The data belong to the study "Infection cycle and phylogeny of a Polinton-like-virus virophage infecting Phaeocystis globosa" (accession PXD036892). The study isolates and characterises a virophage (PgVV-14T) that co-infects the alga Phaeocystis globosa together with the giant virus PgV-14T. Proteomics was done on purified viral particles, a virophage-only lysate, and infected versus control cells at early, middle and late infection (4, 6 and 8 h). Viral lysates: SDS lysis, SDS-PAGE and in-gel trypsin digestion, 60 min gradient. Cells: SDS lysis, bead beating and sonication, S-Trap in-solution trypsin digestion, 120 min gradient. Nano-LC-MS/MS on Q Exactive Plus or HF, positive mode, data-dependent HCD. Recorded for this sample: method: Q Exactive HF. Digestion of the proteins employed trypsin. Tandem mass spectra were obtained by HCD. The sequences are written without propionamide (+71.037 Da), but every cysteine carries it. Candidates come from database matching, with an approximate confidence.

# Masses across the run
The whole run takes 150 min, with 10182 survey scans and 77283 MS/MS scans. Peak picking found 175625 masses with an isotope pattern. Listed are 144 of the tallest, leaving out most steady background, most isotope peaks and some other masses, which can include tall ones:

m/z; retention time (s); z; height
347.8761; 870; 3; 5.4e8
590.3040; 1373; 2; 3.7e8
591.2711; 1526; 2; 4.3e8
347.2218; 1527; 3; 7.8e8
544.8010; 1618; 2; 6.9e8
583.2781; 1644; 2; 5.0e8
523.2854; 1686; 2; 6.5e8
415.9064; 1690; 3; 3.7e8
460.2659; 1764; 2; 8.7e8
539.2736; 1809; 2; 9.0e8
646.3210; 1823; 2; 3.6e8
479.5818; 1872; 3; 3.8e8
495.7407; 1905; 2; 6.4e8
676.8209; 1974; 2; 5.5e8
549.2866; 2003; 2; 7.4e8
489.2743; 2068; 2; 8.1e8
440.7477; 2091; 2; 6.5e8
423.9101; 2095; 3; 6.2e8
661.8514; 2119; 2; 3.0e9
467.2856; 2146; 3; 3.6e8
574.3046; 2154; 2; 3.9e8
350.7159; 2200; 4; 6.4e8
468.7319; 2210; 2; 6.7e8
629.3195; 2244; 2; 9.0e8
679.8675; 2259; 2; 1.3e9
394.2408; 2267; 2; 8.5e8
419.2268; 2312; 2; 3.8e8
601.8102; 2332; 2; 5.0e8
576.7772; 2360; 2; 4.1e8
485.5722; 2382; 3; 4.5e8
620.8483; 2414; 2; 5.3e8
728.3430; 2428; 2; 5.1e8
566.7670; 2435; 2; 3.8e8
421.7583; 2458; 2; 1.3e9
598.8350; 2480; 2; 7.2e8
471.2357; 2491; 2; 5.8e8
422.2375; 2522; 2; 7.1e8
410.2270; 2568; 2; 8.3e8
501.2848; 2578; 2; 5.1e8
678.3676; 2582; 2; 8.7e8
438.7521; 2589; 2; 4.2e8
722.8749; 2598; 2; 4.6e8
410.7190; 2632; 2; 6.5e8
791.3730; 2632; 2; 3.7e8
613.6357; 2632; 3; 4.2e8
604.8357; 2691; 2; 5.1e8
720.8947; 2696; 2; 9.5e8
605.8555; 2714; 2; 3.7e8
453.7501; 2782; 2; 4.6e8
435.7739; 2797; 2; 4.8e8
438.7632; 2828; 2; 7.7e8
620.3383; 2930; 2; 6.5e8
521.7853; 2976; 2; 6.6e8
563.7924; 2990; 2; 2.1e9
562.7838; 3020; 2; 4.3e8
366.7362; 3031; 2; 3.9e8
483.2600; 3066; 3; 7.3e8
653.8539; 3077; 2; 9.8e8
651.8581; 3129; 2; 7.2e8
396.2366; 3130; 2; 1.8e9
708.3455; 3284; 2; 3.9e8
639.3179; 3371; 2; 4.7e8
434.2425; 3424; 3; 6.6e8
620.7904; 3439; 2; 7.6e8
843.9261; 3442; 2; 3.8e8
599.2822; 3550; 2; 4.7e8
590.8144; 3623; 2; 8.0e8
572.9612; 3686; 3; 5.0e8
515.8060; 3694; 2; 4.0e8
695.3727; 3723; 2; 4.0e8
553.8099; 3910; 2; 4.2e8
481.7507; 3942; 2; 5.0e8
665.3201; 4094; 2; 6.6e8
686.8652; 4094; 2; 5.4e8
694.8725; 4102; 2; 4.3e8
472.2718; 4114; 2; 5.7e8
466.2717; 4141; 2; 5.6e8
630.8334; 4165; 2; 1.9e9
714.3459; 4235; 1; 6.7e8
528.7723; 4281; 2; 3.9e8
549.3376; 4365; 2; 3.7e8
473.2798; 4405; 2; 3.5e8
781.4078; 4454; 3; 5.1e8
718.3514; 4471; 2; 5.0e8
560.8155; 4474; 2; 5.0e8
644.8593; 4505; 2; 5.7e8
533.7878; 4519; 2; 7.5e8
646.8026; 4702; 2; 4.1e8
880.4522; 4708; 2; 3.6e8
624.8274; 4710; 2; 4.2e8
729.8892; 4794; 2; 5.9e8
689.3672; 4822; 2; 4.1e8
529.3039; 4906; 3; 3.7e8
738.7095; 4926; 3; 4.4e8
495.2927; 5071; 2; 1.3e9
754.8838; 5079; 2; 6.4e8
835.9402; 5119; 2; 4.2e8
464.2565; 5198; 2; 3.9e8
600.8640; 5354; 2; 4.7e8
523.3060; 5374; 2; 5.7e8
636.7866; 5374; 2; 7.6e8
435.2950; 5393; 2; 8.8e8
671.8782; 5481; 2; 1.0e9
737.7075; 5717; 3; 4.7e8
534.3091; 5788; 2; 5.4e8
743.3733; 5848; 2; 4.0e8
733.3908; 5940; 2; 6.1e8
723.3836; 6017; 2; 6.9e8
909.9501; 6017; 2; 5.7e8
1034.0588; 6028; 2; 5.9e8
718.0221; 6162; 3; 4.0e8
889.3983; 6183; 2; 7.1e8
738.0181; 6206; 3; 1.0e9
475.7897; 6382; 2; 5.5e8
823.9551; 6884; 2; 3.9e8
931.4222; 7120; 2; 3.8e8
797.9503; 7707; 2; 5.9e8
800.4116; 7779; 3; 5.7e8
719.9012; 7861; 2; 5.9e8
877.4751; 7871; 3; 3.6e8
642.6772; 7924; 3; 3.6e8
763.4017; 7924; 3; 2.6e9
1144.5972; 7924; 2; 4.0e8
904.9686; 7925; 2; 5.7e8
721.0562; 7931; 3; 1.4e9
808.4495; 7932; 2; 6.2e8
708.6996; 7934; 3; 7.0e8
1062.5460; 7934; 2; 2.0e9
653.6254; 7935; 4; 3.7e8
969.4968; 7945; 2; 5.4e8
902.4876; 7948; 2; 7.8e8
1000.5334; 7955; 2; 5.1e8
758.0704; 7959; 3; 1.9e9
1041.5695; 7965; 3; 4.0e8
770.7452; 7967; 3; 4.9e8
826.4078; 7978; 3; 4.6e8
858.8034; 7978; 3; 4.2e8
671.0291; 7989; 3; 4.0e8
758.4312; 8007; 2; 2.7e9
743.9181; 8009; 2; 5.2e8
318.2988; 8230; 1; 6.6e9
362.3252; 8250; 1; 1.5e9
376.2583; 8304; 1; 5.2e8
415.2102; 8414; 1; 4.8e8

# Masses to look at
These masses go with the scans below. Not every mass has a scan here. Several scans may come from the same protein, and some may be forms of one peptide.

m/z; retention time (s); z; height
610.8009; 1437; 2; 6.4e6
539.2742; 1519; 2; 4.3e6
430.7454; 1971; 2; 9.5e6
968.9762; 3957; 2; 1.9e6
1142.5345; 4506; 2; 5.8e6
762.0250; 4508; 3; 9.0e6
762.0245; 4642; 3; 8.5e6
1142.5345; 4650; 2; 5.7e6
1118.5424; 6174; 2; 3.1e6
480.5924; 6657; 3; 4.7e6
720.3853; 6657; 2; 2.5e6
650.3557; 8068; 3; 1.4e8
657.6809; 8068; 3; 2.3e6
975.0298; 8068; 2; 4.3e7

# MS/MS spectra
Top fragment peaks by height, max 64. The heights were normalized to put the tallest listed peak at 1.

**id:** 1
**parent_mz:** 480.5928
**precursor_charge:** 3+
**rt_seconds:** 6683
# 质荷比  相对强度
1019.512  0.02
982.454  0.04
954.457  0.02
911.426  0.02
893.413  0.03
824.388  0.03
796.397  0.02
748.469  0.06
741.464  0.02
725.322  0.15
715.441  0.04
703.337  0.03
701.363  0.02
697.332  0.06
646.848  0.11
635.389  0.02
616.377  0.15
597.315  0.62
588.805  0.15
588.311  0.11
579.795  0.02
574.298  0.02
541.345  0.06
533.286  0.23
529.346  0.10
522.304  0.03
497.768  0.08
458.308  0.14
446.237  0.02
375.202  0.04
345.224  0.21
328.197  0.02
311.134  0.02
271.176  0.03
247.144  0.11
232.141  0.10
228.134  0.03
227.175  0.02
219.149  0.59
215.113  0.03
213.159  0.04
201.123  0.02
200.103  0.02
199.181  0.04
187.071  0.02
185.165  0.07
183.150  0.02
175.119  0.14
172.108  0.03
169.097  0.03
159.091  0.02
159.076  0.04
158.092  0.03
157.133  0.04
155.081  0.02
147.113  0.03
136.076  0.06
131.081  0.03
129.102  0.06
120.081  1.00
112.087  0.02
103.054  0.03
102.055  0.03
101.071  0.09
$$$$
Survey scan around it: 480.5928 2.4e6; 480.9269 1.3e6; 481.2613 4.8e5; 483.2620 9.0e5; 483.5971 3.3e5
What each peak is: 175.119 (y1+ +R); 232.141 (y2+ +G); 345.224 (y3+ +L); 458.308 (y4+ +L); 529.346 (y5+ +A); 616.377 (y6+ +S); 715.441 (y7+ +V); 497.768 (y10++ +GAE[Cation:Na]); 533.286 (y11++ +A); 597.315 (y12++ +Q); 646.848 (y13++ +V); 247.144 (b2+ +FV); 375.202 (b3+ +Q); 446.237 (b4+ +A); 574.298 (b6+ +GA); 725.322 (b7+ +E[Cation:Na]); 824.388 (b8+ +V); 911.426 (b9+ +S); 982.454 (b10+ +A); 158.092 (y1-NH3+); 215.113 (y2-NH3+); 328.197 (y3-NH3+); 588.311 (y12-H2O++); 588.805 (y12-NH3++); 893.413 (b9-H2O+); 219.149 (a2+); 697.332 (a7+); 796.397 (a8+); 131.081 (int(SA-CO)); 159.076 (int(SA)); 172.108 (int(QA-CO)); 199.181 (int(LL-CO)); 200.103 (int(QA)); 227.175 (int(LL)); 228.134 (int(VQ)); 101.071 (immonium Q); 112.087 (immonium R-NH3); 120.081 (immonium F)
Candidate: FVQAGAEVSALLGR and a sodium ion in place of a proton (+21.982 Da), position not fixed by the fragments
Assignment confidence: 0.90

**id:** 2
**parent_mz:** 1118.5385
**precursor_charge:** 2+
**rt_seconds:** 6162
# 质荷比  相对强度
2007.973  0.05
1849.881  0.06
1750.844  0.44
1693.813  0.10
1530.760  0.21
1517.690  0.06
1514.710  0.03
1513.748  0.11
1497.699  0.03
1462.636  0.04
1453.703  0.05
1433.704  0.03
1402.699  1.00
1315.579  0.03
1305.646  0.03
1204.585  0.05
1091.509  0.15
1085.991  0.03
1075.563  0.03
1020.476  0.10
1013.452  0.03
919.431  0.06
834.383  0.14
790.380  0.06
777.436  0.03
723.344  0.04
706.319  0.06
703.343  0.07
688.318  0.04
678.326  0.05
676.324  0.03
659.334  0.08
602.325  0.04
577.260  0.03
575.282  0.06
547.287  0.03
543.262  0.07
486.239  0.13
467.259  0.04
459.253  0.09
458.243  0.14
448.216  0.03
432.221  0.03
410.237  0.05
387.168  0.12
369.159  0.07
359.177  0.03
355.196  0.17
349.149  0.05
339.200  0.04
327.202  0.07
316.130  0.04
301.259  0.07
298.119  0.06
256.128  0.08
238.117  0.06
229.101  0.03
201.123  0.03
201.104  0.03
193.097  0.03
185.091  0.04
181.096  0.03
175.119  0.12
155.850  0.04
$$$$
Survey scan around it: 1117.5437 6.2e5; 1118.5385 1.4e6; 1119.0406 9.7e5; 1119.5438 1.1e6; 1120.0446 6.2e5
What each peak is: 175.119 (y1+ +R); 432.221 (y3+ +QE); 602.325 (y5+ +GL); 790.380 (y7+ +MG); 919.431 (y8+ +E); 1020.476 (y9+ +T); 1091.509 (y10+ +A); 1204.585 (y11+ +L); 1305.646 (y12+ +T); 1402.699 (y13+ +P); 1530.760 (y14+ +Q); 1693.813 (y15+ +Y); 1750.844 (y16+ +G); 1849.881 (y17+ +V); 2007.973 (y19+ +SA); 229.101 (b2+ +MP); 316.130 (b3+ +S); 387.168 (b4+ +A); 486.239 (b5+ +V); 543.262 (b6+ +G); 706.319 (b7+ +Y); 834.383 (b8+ +Q); 1513.748 (y14-NH3+); 298.119 (b3-H2O+); 369.159 (b4-H2O+); 688.318 (b7-H2O+); 201.104 (a2+); 359.177 (a4+); 458.243 (a5+); 678.326 (a7+); 185.091 (int(PS)); 238.117 (int(PSA-H2O)); 256.128 (int(PSA)); 349.149 (int(GYQ)); 355.196 (int(PSAV)); 448.216 (int(VGYQ)); 575.282 (int(PSAVGY))
Candidate: MPSAVGYQPTLATEMGGLQER
Assignment confidence: 0.99

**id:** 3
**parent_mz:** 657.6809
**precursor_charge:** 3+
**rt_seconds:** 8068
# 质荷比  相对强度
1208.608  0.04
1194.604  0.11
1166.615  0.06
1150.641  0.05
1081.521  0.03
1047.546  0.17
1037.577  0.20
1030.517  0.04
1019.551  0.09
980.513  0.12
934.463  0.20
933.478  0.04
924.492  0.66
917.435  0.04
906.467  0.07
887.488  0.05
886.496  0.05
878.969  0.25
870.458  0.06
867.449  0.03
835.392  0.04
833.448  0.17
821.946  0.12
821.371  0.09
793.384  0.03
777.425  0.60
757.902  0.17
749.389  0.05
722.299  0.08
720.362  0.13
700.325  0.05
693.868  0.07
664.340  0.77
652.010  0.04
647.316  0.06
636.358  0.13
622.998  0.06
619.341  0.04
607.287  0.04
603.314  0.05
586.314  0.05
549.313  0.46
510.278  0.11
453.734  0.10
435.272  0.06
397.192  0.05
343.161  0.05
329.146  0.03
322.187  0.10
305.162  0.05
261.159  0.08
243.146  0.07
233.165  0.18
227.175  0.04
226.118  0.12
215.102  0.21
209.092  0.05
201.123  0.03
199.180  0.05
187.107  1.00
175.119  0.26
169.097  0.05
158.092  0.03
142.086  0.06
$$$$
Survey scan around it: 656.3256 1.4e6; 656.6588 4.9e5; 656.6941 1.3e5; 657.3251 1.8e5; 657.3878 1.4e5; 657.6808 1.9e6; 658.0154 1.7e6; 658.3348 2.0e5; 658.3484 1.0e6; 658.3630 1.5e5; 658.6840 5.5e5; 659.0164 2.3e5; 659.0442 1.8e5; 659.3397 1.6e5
What each peak is: 175.119 (y1+ +R); 322.187 (y2+ +F); 435.272 (y3+ +I); 549.313 (y4+ +N); 664.340 (y5+ +D); 777.425 (y6+ +I); 924.492 (y7+ +F); 1037.577 (y8+ +L); 693.868 (y11++ +D[Cation:Na]VL); 757.902 (y12++ +Q); 821.946 (y13++ +K); 878.969 (y14++ +N); 586.314 (y14+++); 619.341 (y15+++ +V); 215.102 (b2+ +DV); 329.146 (b3+ +N); 722.299 (b6+ +KQD[Cation:Na]); 821.371 (b7+ +V); 934.463 (b8+ +L); 1047.546 (b9+ +L); 1194.604 (b10+ +F); 158.092 (y1-NH3+); 305.162 (y2-NH3+); 647.316 (y5-NH3+); 749.389 (y12-NH3++); 870.458 (y14-NH3++); 917.435 (b8-NH3+); 1030.517 (b9-NH3+); 187.107 (a2+); 793.384 (a7+); 906.467 (a8+); 1019.551 (a9+); 1166.615 (a10+); 652.010 (precursor-NH3+++); 199.180 (int(LL-CO)); 227.175 (int(LL)); 233.165 (int(LF-CO)); 243.146 (int(NK)); 261.159 (int(LF)); 343.161 (int(IDN))
Candidate: DVNKQDVLLFIDNIFR with a sodium ion in place of a proton (+21.982 Da); the site is not settled
Assignment confidence: 0.90

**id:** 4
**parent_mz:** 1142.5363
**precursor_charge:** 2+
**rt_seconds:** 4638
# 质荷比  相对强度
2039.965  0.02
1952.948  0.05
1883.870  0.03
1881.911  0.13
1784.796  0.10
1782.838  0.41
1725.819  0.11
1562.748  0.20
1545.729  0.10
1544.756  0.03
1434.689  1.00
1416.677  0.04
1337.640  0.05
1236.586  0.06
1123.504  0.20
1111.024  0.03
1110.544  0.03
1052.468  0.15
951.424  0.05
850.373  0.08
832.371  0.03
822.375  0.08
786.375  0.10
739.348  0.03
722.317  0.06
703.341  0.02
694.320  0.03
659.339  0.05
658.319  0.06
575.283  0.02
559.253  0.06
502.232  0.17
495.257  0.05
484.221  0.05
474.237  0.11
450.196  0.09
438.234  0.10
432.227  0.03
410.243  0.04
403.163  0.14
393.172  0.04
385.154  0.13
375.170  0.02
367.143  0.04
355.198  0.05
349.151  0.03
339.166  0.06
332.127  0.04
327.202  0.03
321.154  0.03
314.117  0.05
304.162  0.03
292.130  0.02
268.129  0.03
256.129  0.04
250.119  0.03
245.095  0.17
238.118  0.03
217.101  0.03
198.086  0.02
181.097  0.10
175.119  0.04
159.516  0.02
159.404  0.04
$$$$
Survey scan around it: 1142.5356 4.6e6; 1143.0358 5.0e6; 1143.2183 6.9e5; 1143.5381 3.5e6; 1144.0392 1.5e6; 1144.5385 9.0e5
What each peak is: 175.119 (y1+ +R); 304.162 (y2+ +E); 659.339 (y6+); 822.375 (y7+ +M[Dioxidation]); 951.424 (y8+ +E); 1052.468 (y9+ +T); 1123.504 (y10+ +A); 1236.586 (y11+ +L); 1337.640 (y12+ +T); 1434.689 (y13+ +P); 1562.748 (y14+ +Q); 1725.819 (y15+ +Y); 1782.838 (y16+ +G); 1881.911 (y17+ +V); 1952.948 (y18+ +A); 2039.965 (y19+ +S); 245.095 (b2+ +M[Oxidation]P); 332.127 (b3+ +S); 403.163 (b4+ +A); 502.232 (b5+ +V); 559.253 (b6+ +G); 722.317 (b7+ +Y); 850.373 (b8+ +Q); 1416.677 (y13-H2O+); 1544.756 (y14-H2O+); 1545.729 (y14-NH3+); 181.097 (b2-CH4SO+); 268.129 (b3-CH4SO+); 314.117 (b3-H2O+); 339.166 (b4-CH4SO+); 385.154 (b4-H2O+); 438.234 (b5-CH4SO+); 484.221 (b5-H2O+); 495.257 (b6-CH4SO+); 658.319 (b7-CH4SO+); 786.375 (b8-CH4SO+); 832.371 (b8-H2O+); 217.101 (a2+); 375.170 (a4+); 474.237 (a5+); 694.320 (a7+); 238.118 (int(PSA-H2O)); 256.129 (int(PSA)); 292.130 (int(YQ)); 349.151 (int(GYQ)); 355.198 (int(PSAV)); 575.283 (int(PSAVGY))
Candidate: M[Oxidation]PSAVGYQPTLATEM[Dioxidation]GGLQER
Assignment confidence: 0.80
Alternative assignments: MP[Oxidation]SAVGYQPTLATEM[Dioxidation]GGLQER, probability 0.10
The site of the modification is ambiguous.

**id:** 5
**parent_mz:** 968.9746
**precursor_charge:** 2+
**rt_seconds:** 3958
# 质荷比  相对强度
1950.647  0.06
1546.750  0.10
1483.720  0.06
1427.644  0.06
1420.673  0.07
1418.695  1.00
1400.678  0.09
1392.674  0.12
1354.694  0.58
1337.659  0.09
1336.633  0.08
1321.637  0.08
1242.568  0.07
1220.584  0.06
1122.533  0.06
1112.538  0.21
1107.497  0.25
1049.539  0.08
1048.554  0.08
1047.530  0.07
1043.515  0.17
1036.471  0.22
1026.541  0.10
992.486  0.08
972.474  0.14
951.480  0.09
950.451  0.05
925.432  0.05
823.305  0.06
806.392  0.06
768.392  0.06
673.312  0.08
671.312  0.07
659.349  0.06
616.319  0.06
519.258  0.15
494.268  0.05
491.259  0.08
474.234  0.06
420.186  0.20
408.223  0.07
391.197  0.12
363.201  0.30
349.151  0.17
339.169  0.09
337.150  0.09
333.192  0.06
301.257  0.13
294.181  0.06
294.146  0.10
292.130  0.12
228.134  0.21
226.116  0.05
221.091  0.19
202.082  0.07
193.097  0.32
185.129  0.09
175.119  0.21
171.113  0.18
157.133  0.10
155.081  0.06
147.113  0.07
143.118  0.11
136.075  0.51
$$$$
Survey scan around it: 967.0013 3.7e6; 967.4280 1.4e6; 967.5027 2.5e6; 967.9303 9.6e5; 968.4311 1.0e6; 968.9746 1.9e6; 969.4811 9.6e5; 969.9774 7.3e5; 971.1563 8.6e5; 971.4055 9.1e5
What each peak is: 175.119 (y1+ +R); 659.349 (y6+); 806.392 (y7+ +M[Oxidation]); 1036.471 (y9+ +TE); 1107.497 (y10+ +A); 1220.584 (y11+ +L); 1321.637 (y12+ +T); 1418.695 (y13+ +P); 1546.750 (y14+ +Q); 171.113 (b2+ +AV); 228.134 (b3+ +G); 391.197 (b4+ +Y); 519.258 (b5+ +Q); 616.319 (b6+ +P); 1392.674 (b14+); 972.474 (y9-CH4SO+); 1043.515 (y10-CH4SO+); 1354.694 (y13-CH4SO+); 1400.678 (y13-H2O+); 143.118 (a2+); 363.201 (a4+); 491.259 (a5+); 157.133 (int(LA-CO)); 185.129 (int(LA)); 193.097 (int(GY-CO)); 221.091 (int(GY)); 292.130 (int(YQ)); 349.151 (int(GYQ)); 136.075 (immonium Y)
Candidate: AVGYQPTLATEM[Oxidation]GGLQER
Assignment confidence: 0.99

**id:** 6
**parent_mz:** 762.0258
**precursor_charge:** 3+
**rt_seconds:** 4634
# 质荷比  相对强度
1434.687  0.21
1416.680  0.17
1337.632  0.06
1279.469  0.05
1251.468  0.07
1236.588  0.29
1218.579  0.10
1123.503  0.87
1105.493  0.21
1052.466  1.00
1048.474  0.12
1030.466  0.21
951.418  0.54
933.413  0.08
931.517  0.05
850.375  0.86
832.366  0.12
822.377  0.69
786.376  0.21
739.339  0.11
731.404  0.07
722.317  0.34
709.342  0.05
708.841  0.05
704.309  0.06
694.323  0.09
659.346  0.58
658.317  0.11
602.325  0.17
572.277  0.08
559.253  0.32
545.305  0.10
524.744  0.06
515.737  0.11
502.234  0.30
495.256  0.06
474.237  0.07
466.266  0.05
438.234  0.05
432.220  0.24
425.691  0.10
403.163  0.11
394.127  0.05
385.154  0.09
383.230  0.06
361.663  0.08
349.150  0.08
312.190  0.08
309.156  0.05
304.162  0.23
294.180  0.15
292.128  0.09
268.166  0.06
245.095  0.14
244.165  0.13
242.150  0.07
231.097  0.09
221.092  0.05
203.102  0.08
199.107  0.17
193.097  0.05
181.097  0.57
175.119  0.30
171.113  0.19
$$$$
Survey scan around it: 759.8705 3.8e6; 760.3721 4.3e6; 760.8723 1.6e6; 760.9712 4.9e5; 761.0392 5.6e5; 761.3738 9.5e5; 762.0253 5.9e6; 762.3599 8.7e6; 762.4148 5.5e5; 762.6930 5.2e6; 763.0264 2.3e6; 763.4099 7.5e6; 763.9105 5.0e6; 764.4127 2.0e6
Relative to scan 2, the neutral mass is about 47.99 Da heavier. Shared peaks include scan 2's y1+, y3+ and y5+.
What each peak is: 175.119 (y1+ +R); 304.162 (y2+ +E); 432.220 (y3+ +Q); 545.305 (y4+ +L); 602.325 (y5+ +G); 659.346 (y6+ +G); 822.377 (y7+ +M[Dioxidation]); 951.418 (y8+ +E); 1052.466 (y9+ +T); 1123.503 (y10+ +A); 1236.588 (y11+ +L); 1337.632 (y12+ +T); 1434.687 (y13+ +P); 245.095 (b2+ +M[Oxidation]P); 403.163 (b4+ +SA); 502.234 (b5+ +V); 559.253 (b6+ +G); 722.317 (b7+ +Y); 850.375 (b8+ +Q); 1048.474 (b10+ +PT); 933.413 (y8-H2O+); 1105.493 (y10-H2O+); 1218.579 (y11-H2O+); 1416.680 (y13-H2O+); 708.841 (y13-H2O++); 181.097 (b2-CH4SO+); 385.154 (b4-H2O+); 438.234 (b5-CH4SO+); 495.256 (b6-CH4SO+); 658.317 (b7-CH4SO+); 704.309 (b7-H2O+); 786.376 (b8-CH4SO+); 832.366 (b8-H2O+); 1030.466 (b10-H2O+); 474.237 (a5+); 694.323 (a7+); 171.113 (int(AV)); 193.097 (int(GY-CO)); 199.107 (int(PT)); 203.102 (int(TE-CO)); 221.092 (int(GY)); 231.097 (int(TE)); 242.150 (int(LQ)); 292.128 (int(YQ)); 294.180 (int(PTL-H2O)); 312.190 (int(PTL)); 349.150 (int(GYQ)); 383.230 (int(PTLA)); 394.127 (int(TEM[Dioxidation])); 709.342 (y13-H2O++ isotope)
Candidate: M[Oxidation]PSAVGYQPTLATEM[Dioxidation]GGLQER
Assignment confidence: 0.90

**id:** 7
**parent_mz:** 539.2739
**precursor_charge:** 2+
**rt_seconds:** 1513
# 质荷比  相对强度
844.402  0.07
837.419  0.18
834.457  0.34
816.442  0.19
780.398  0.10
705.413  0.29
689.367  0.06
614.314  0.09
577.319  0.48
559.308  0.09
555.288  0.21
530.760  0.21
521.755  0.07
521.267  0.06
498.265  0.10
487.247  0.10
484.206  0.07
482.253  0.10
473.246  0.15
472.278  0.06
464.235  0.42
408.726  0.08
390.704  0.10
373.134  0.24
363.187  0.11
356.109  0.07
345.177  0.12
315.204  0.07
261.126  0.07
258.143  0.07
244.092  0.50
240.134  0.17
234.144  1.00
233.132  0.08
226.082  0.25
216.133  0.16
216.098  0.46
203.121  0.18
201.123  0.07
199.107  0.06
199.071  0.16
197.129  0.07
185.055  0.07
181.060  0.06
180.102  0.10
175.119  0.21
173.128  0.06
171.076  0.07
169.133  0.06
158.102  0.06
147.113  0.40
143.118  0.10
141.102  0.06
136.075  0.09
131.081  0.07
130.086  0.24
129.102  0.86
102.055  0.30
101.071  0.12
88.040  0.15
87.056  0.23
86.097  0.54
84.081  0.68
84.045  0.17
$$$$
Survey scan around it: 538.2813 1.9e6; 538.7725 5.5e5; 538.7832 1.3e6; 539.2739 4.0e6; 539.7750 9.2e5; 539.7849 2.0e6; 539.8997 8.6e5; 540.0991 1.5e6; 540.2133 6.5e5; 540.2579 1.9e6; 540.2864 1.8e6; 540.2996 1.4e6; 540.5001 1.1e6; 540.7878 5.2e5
What each peak is: 147.113 (y1+ +K); 234.144 (y2+ +S); 363.187 (y3+ +E); 464.235 (y4+ +T); 577.319 (y5+ +L); 705.413 (y6+ +K); 834.457 (y7+ +E); 482.253 (y8++ +E); 244.092 (b2+ +NE); 373.134 (b3+ +E); 614.314 (b5+ +KL); 844.402 (b7+ +TE); 129.102 (y1-H2O+); 130.086 (y1-NH3+); 216.133 (y2-H2O+); 345.177 (y3-H2O+); 559.308 (y5-H2O+); 816.442 (y7-H2O+); 408.726 (y7-H2O++); 473.246 (y8-H2O++); 226.082 (b2-H2O+); 356.109 (b3-NH3+); 484.206 (b4-NH3+); 87.056 (a1+); 216.098 (a2+); 530.760 (precursor-NH3++); 240.134 (int(EK-H2O)); 258.143 (int(EK)); 472.278 (int(EKLT)); 84.045 (immonium E-H2O); 84.081 (immonium K-NH3); 86.097 (immonium L/I); 102.055 (immonium E)
Candidate: NEEKLTESK
Assignment confidence: 0.99

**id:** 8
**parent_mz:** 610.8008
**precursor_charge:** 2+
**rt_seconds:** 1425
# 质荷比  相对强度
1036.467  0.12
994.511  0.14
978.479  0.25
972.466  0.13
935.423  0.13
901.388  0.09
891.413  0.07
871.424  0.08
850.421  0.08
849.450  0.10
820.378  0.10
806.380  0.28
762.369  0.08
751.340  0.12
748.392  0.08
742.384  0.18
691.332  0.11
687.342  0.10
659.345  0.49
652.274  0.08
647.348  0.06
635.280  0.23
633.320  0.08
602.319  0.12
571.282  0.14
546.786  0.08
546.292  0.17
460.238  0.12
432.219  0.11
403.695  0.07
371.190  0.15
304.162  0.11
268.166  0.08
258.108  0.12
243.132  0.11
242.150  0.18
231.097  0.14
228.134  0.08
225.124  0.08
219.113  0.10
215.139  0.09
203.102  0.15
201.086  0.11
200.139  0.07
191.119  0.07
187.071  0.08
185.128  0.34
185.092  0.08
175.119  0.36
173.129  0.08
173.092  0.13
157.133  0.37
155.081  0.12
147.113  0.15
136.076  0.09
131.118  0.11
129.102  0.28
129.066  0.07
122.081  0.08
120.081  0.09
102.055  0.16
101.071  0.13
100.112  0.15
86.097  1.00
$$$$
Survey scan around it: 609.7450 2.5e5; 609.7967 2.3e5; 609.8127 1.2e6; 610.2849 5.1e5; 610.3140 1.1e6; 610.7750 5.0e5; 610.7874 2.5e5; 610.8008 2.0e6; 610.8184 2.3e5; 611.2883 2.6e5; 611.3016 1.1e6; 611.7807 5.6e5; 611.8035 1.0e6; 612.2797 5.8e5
Against scan 5, this peptide measures about 716.35 Da lighter. Shared peaks include scan 5's y1+, y6+, y7+ and y9+.
What each peak is: 175.119 (y1+ +R); 304.162 (y2+ +E); 432.219 (y3+ +Q); 602.319 (y5+ +GL); 659.345 (y6+ +G); 806.380 (y7+ +M[Oxidation]); 403.695 (y7++); 935.423 (y8+ +E); 1036.467 (y9+ +T); 185.128 (b2+ +LA); 742.384 (y7-CH4SO+); 871.424 (y8-CH4SO+); 972.466 (y9-CH4SO+); 268.166 (b3-H2O+); 157.133 (a2+); 228.134 (int(GGL)); 371.190 (int(LQE)); 86.097 (immonium L/I); 101.071 (immonium Q); 102.055 (immonium E)
Candidate: LATEM[Oxidation]GGLQER
Assignment confidence: 0.99

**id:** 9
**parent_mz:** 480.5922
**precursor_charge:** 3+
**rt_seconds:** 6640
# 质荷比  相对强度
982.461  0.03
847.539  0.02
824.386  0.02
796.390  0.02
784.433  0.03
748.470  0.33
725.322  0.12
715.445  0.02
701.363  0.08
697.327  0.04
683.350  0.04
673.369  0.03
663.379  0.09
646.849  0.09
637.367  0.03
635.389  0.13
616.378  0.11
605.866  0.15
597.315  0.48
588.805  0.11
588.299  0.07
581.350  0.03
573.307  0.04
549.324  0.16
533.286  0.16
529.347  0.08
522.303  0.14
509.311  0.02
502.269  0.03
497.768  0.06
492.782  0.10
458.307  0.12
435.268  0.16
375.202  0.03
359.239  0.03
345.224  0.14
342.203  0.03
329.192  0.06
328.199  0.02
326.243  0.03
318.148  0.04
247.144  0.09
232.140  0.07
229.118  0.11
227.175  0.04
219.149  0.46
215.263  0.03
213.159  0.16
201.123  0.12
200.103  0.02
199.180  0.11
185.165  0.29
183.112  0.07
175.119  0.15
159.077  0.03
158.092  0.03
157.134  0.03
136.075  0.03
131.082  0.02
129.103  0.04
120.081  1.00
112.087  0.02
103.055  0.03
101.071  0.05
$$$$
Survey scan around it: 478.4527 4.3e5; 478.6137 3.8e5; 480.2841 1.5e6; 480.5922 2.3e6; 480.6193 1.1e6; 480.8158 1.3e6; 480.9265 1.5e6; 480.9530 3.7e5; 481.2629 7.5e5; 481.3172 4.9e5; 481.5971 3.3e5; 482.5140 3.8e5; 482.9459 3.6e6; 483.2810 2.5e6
The same precursor as scan 1. The peaks in common include scan 1's y4+, y5+, y6+, y7+, y10++, y11++, y12++ and y13++.
What each peak is: 175.119 (y1+ +R); 232.140 (y2+ +G); 345.224 (y3+ +L); 458.307 (y4+ +L); 529.347 (y5+ +A); 616.378 (y6+ +S); 715.445 (y7+ +V); 497.768 (y10++ +GAE[Cation:Na]); 533.286 (y11++ +A); 597.315 (y12++ +Q); 646.849 (y13++ +V); 247.144 (b2+ +FV); 375.202 (b3+ +Q); 725.322 (b7+); 824.386 (b8+ +V); 982.461 (b10+ +SA); 158.092 (y1-NH3+); 328.199 (y3-NH3+); 588.805 (y12-NH3++); 219.149 (a2+); 697.327 (a7+); 796.390 (a8+); 131.082 (int(SA-CO)); 159.077 (int(SA)); 199.180 (int(LL-CO)); 200.103 (int(QA)); 227.175 (int(LL)); 101.071 (immonium Q); 112.087 (immonium R-NH3); 120.081 (immonium F)
Candidate: FVQAGAEVSALLGR with a sodium ion in place of a proton (+21.982 Da); the site is not settled
Assignment confidence: 0.90

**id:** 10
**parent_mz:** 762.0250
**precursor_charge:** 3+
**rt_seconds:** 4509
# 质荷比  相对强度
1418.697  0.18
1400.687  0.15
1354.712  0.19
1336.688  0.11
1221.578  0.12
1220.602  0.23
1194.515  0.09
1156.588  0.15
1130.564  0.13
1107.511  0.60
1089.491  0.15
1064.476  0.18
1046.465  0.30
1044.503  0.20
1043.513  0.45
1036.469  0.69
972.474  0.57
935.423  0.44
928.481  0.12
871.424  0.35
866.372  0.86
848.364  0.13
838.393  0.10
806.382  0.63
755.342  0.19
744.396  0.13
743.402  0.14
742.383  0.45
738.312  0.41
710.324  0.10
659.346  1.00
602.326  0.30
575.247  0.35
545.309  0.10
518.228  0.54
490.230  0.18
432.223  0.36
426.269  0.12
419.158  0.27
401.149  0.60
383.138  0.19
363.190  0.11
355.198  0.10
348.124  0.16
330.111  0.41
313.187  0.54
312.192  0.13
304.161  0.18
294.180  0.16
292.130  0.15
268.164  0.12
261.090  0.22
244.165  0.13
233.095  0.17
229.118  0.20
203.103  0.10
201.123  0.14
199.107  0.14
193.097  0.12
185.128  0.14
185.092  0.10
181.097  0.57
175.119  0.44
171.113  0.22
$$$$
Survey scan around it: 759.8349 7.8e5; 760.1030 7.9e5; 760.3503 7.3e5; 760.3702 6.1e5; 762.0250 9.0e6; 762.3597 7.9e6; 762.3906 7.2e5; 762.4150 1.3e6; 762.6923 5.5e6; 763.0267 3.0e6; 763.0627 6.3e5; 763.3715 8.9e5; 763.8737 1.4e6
Same precursor as scan 6, but 2 min earlier. A modification may sit on another residue here, which would move the fragments between the two sites. Shared peaks include that scan's y1+, y2+, y3+, y4+, y5+ and y6+.
What each peak is: 175.119 (y1+ +R); 304.161 (y2+ +E); 432.223 (y3+ +Q); 545.309 (y4+ +L); 602.326 (y5+ +G); 659.346 (y6+ +G); 806.382 (y7+ +M[Oxidation]); 935.423 (y8+ +E); 1036.469 (y9+ +T); 1107.511 (y10+ +A); 1220.602 (y11+ +L); 1418.697 (y13+ +PT); 261.090 (b2+ +M[Dioxidation]P); 348.124 (b3+ +S); 419.158 (b4+ +A); 518.228 (b5+ +V); 575.247 (b6+ +G); 738.312 (b7+ +Y); 866.372 (b8+ +Q); 1064.476 (b10+ +PT); 742.383 (y7-CH4SO+); 871.424 (y8-CH4SO+); 972.474 (y9-CH4SO+); 1043.513 (y10-CH4SO+); 1089.491 (y10-H2O+); 1156.588 (y11-CH4SO+); 1400.687 (y13-H2O+); 330.111 (b3-H2O+); 401.149 (b4-H2O+); 848.364 (b8-H2O+); 1046.465 (b10-H2O+); 233.095 (a2+); 490.230 (a5+); 171.113 (int(AV)); 181.097 (int(PT-H2O)); 185.092 (int(PS)); 185.128 (int(LA)); 199.107 (int(PT)); 292.130 (int(YQ)); 294.180 (int(PTL-H2O)); 312.192 (int(PTL)); 355.198 (int(PSAV))
Candidate: M[Dioxidation]PSAVGYQPTLATEM[Oxidation]GGLQER
Assignment confidence: 0.90

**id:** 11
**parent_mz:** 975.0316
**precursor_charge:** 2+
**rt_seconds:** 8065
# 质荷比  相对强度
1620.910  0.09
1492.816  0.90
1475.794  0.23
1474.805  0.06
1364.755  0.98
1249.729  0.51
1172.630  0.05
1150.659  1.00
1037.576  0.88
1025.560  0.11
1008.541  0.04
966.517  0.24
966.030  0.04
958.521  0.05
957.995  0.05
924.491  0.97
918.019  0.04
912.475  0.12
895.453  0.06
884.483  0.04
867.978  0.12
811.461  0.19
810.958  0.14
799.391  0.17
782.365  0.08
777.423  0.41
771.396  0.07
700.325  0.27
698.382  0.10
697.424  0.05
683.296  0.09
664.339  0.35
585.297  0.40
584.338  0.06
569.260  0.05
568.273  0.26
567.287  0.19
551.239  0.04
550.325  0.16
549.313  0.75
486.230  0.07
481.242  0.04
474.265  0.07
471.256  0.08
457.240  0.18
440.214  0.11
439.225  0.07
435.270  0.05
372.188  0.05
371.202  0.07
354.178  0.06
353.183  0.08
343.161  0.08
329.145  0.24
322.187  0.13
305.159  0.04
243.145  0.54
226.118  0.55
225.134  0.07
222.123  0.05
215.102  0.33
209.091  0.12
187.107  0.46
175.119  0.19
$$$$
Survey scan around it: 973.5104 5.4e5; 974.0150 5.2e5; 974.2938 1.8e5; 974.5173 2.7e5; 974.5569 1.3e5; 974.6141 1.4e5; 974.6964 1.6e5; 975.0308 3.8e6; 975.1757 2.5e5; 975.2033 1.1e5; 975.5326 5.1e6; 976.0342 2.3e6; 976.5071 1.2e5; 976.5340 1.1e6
Against scan 3, the neutral mass is about 21.97 Da lighter. Recurring here: that scan's y1+, y2+, y3+, y4+, y5+, y6+, y7+ and y8+. Shifted by that mass: scan 3's b6+ to 700.325, b7+ to 799.391, b8+ to 912.475, b9+ to 1025.560, b10+ to 1172.630.
What each peak is: 175.119 (y1+ +R); 322.187 (y2+ +F); 435.270 (y3+ +I); 549.313 (y4+ +N); 664.339 (y5+ +D); 777.423 (y6+ +I); 924.491 (y7+ +F); 1037.576 (y8+ +L); 1150.659 (y9+ +L); 1249.729 (y10+ +V); 1364.755 (y11+ +D); 1492.816 (y12+ +Q); 1620.910 (y13+ +K); 810.958 (y13++); 867.978 (y14++ +N); 215.102 (b2+ +DV); 329.145 (b3+ +N); 457.240 (b4+ +K); 585.297 (b5+ +Q); 700.325 (b6+ +D); 799.391 (b7+ +V); 912.475 (b8+ +L); 1025.560 (b9+ +L); 1172.630 (b10+ +F); 305.159 (y2-NH3+); 1474.805 (y12-H2O+); 1475.794 (y12-NH3+); 439.225 (b4-H2O+); 440.214 (b4-NH3+); 567.287 (b5-H2O+); 568.273 (b5-NH3+); 683.296 (b6-NH3+); 782.365 (b7-NH3+); 895.453 (b8-NH3+); 1008.541 (b9-NH3+); 187.107 (a2+); 771.396 (a7+); 884.483 (a8+); 966.517 (precursor-NH3++); 243.145 (int(NK)); 343.161 (int(QDV)); 371.202 (int(NKQ)); 372.188 (int(KQD)); 471.256 (int(KQDV)); 486.230 (int(NKQD)); 811.461 (y13++ isotope)
Candidate: DVNKQDVLLFIDNIFR
Assignment confidence: 0.99

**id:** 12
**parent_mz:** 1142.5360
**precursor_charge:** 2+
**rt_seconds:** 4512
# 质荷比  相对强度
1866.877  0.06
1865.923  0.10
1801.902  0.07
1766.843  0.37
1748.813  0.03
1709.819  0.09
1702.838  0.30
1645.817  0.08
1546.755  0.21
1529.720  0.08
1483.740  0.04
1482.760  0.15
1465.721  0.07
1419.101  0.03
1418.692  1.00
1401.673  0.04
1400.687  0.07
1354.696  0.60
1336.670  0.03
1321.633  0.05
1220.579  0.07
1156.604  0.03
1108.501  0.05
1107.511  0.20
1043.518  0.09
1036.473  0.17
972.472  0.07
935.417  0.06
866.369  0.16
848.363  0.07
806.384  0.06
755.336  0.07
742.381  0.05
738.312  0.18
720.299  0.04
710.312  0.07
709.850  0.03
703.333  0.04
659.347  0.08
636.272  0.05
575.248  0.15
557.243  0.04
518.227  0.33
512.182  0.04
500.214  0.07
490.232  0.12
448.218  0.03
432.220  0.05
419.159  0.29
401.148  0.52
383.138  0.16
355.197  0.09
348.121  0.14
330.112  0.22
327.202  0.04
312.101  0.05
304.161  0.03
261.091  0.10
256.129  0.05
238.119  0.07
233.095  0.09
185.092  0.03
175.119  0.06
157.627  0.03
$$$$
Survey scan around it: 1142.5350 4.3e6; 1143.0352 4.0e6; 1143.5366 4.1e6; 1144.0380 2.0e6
The same neutral mass as scan 6, at another charge, but 2 min earlier. A modification may sit on another residue here, which would move the fragments between the two sites. Recurring here: scan 6's y1+, y2+, y3+ and y6+.
What each peak is: 175.119 (y1+ +R); 304.161 (y2+ +E); 432.220 (y3+ +Q); 659.347 (y6+ +GGL); 806.384 (y7+ +M[Oxidation]); 935.417 (y8+ +E); 1036.473 (y9+ +T); 1107.511 (y10+ +A); 1321.633 (y12+ +TL); 1418.692 (y13+ +P); 709.850 (y13++); 1546.755 (y14+ +Q); 1709.819 (y15+ +Y); 1766.843 (y16+ +G); 1865.923 (y17+ +V); 261.091 (b2+ +M[Dioxidation]P); 348.121 (b3+ +S); 419.159 (b4+ +A); 518.227 (b5+ +V); 575.248 (b6+ +G); 738.312 (b7+ +Y); 866.369 (b8+ +Q); 742.381 (y7-CH4SO+); 972.472 (y9-CH4SO+); 1043.518 (y10-CH4SO+); 1354.696 (y13-CH4SO+); 1400.687 (y13-H2O+); 1401.673 (y13-NH3+); 1482.760 (y14-CH4SO+); 1529.720 (y14-NH3+); 1645.817 (y15-CH4SO+); 1702.838 (y16-CH4SO+); 1748.813 (y16-H2O+); 1801.902 (y17-CH4SO+); 330.112 (b3-H2O+); 401.148 (b4-H2O+); 500.214 (b5-H2O+); 557.243 (b6-H2O+); 720.299 (b7-H2O+); 848.363 (b8-H2O+); 233.095 (a2+); 490.232 (a5+); 185.092 (int(PS)); 238.119 (int(PSA-H2O)); 256.129 (int(PSA)); 355.197 (int(PSAV)); 448.218 (int(VGYQ))
Candidate: M[Dioxidation]PSAVGYQPTLATEM[Oxidation]GGLQER
Assignment confidence: 0.90

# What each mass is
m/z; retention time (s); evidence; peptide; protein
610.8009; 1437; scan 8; LATEM[Oxidation]GGLQER; atpB
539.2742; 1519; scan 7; NEEKLTESK; atpB
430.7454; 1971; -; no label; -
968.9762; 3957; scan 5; AVGYQPTLATEM[Oxidation]GGLQER; atpB
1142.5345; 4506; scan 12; M[Dioxidation]PSAVGYQPTLATEM[Oxidation]GGLQER; atpB
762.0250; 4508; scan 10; M[Dioxidation]PSAVGYQPTLATEM[Oxidation]GGLQER; atpB
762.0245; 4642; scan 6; M[Oxidation]PSAVGYQPTLATEM[Dioxidation]GGLQER; atpB
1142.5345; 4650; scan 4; M[Oxidation]PSAVGYQPTLATEM[Dioxidation]GGLQER (site uncertain); atpB
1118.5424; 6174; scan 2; MPSAVGYQPTLATEMGGLQER; atpB
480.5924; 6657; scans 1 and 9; FVQAGAEVSALLGR with a sodium ion in place of a proton (+21.982 Da); the site is not settled; atpB
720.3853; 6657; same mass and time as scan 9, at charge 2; FVQAGAEVSALLGR plus a sodium ion in place of a proton (+21.982 Da), site not determined; atpB
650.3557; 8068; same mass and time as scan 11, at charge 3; DVNKQDVLLFIDNIFR; atpB
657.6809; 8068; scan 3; DVNKQDVLLFIDNIFR with a sodium ion in place of a proton (+21.982 Da); the site is not settled; atpB
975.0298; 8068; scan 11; DVNKQDVLLFIDNIFR; atpB

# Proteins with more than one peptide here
- Scans 1, 2, 3, 4, 5, 6, 7, 8, 9, 10, 11 and 12: 6 peptides of ATP synthase subunit beta, chloroplastic (atpB, R9ZU48, Phaeocystis globosa). These scans cover residues 206-214 and 245-295 of its 474 residues.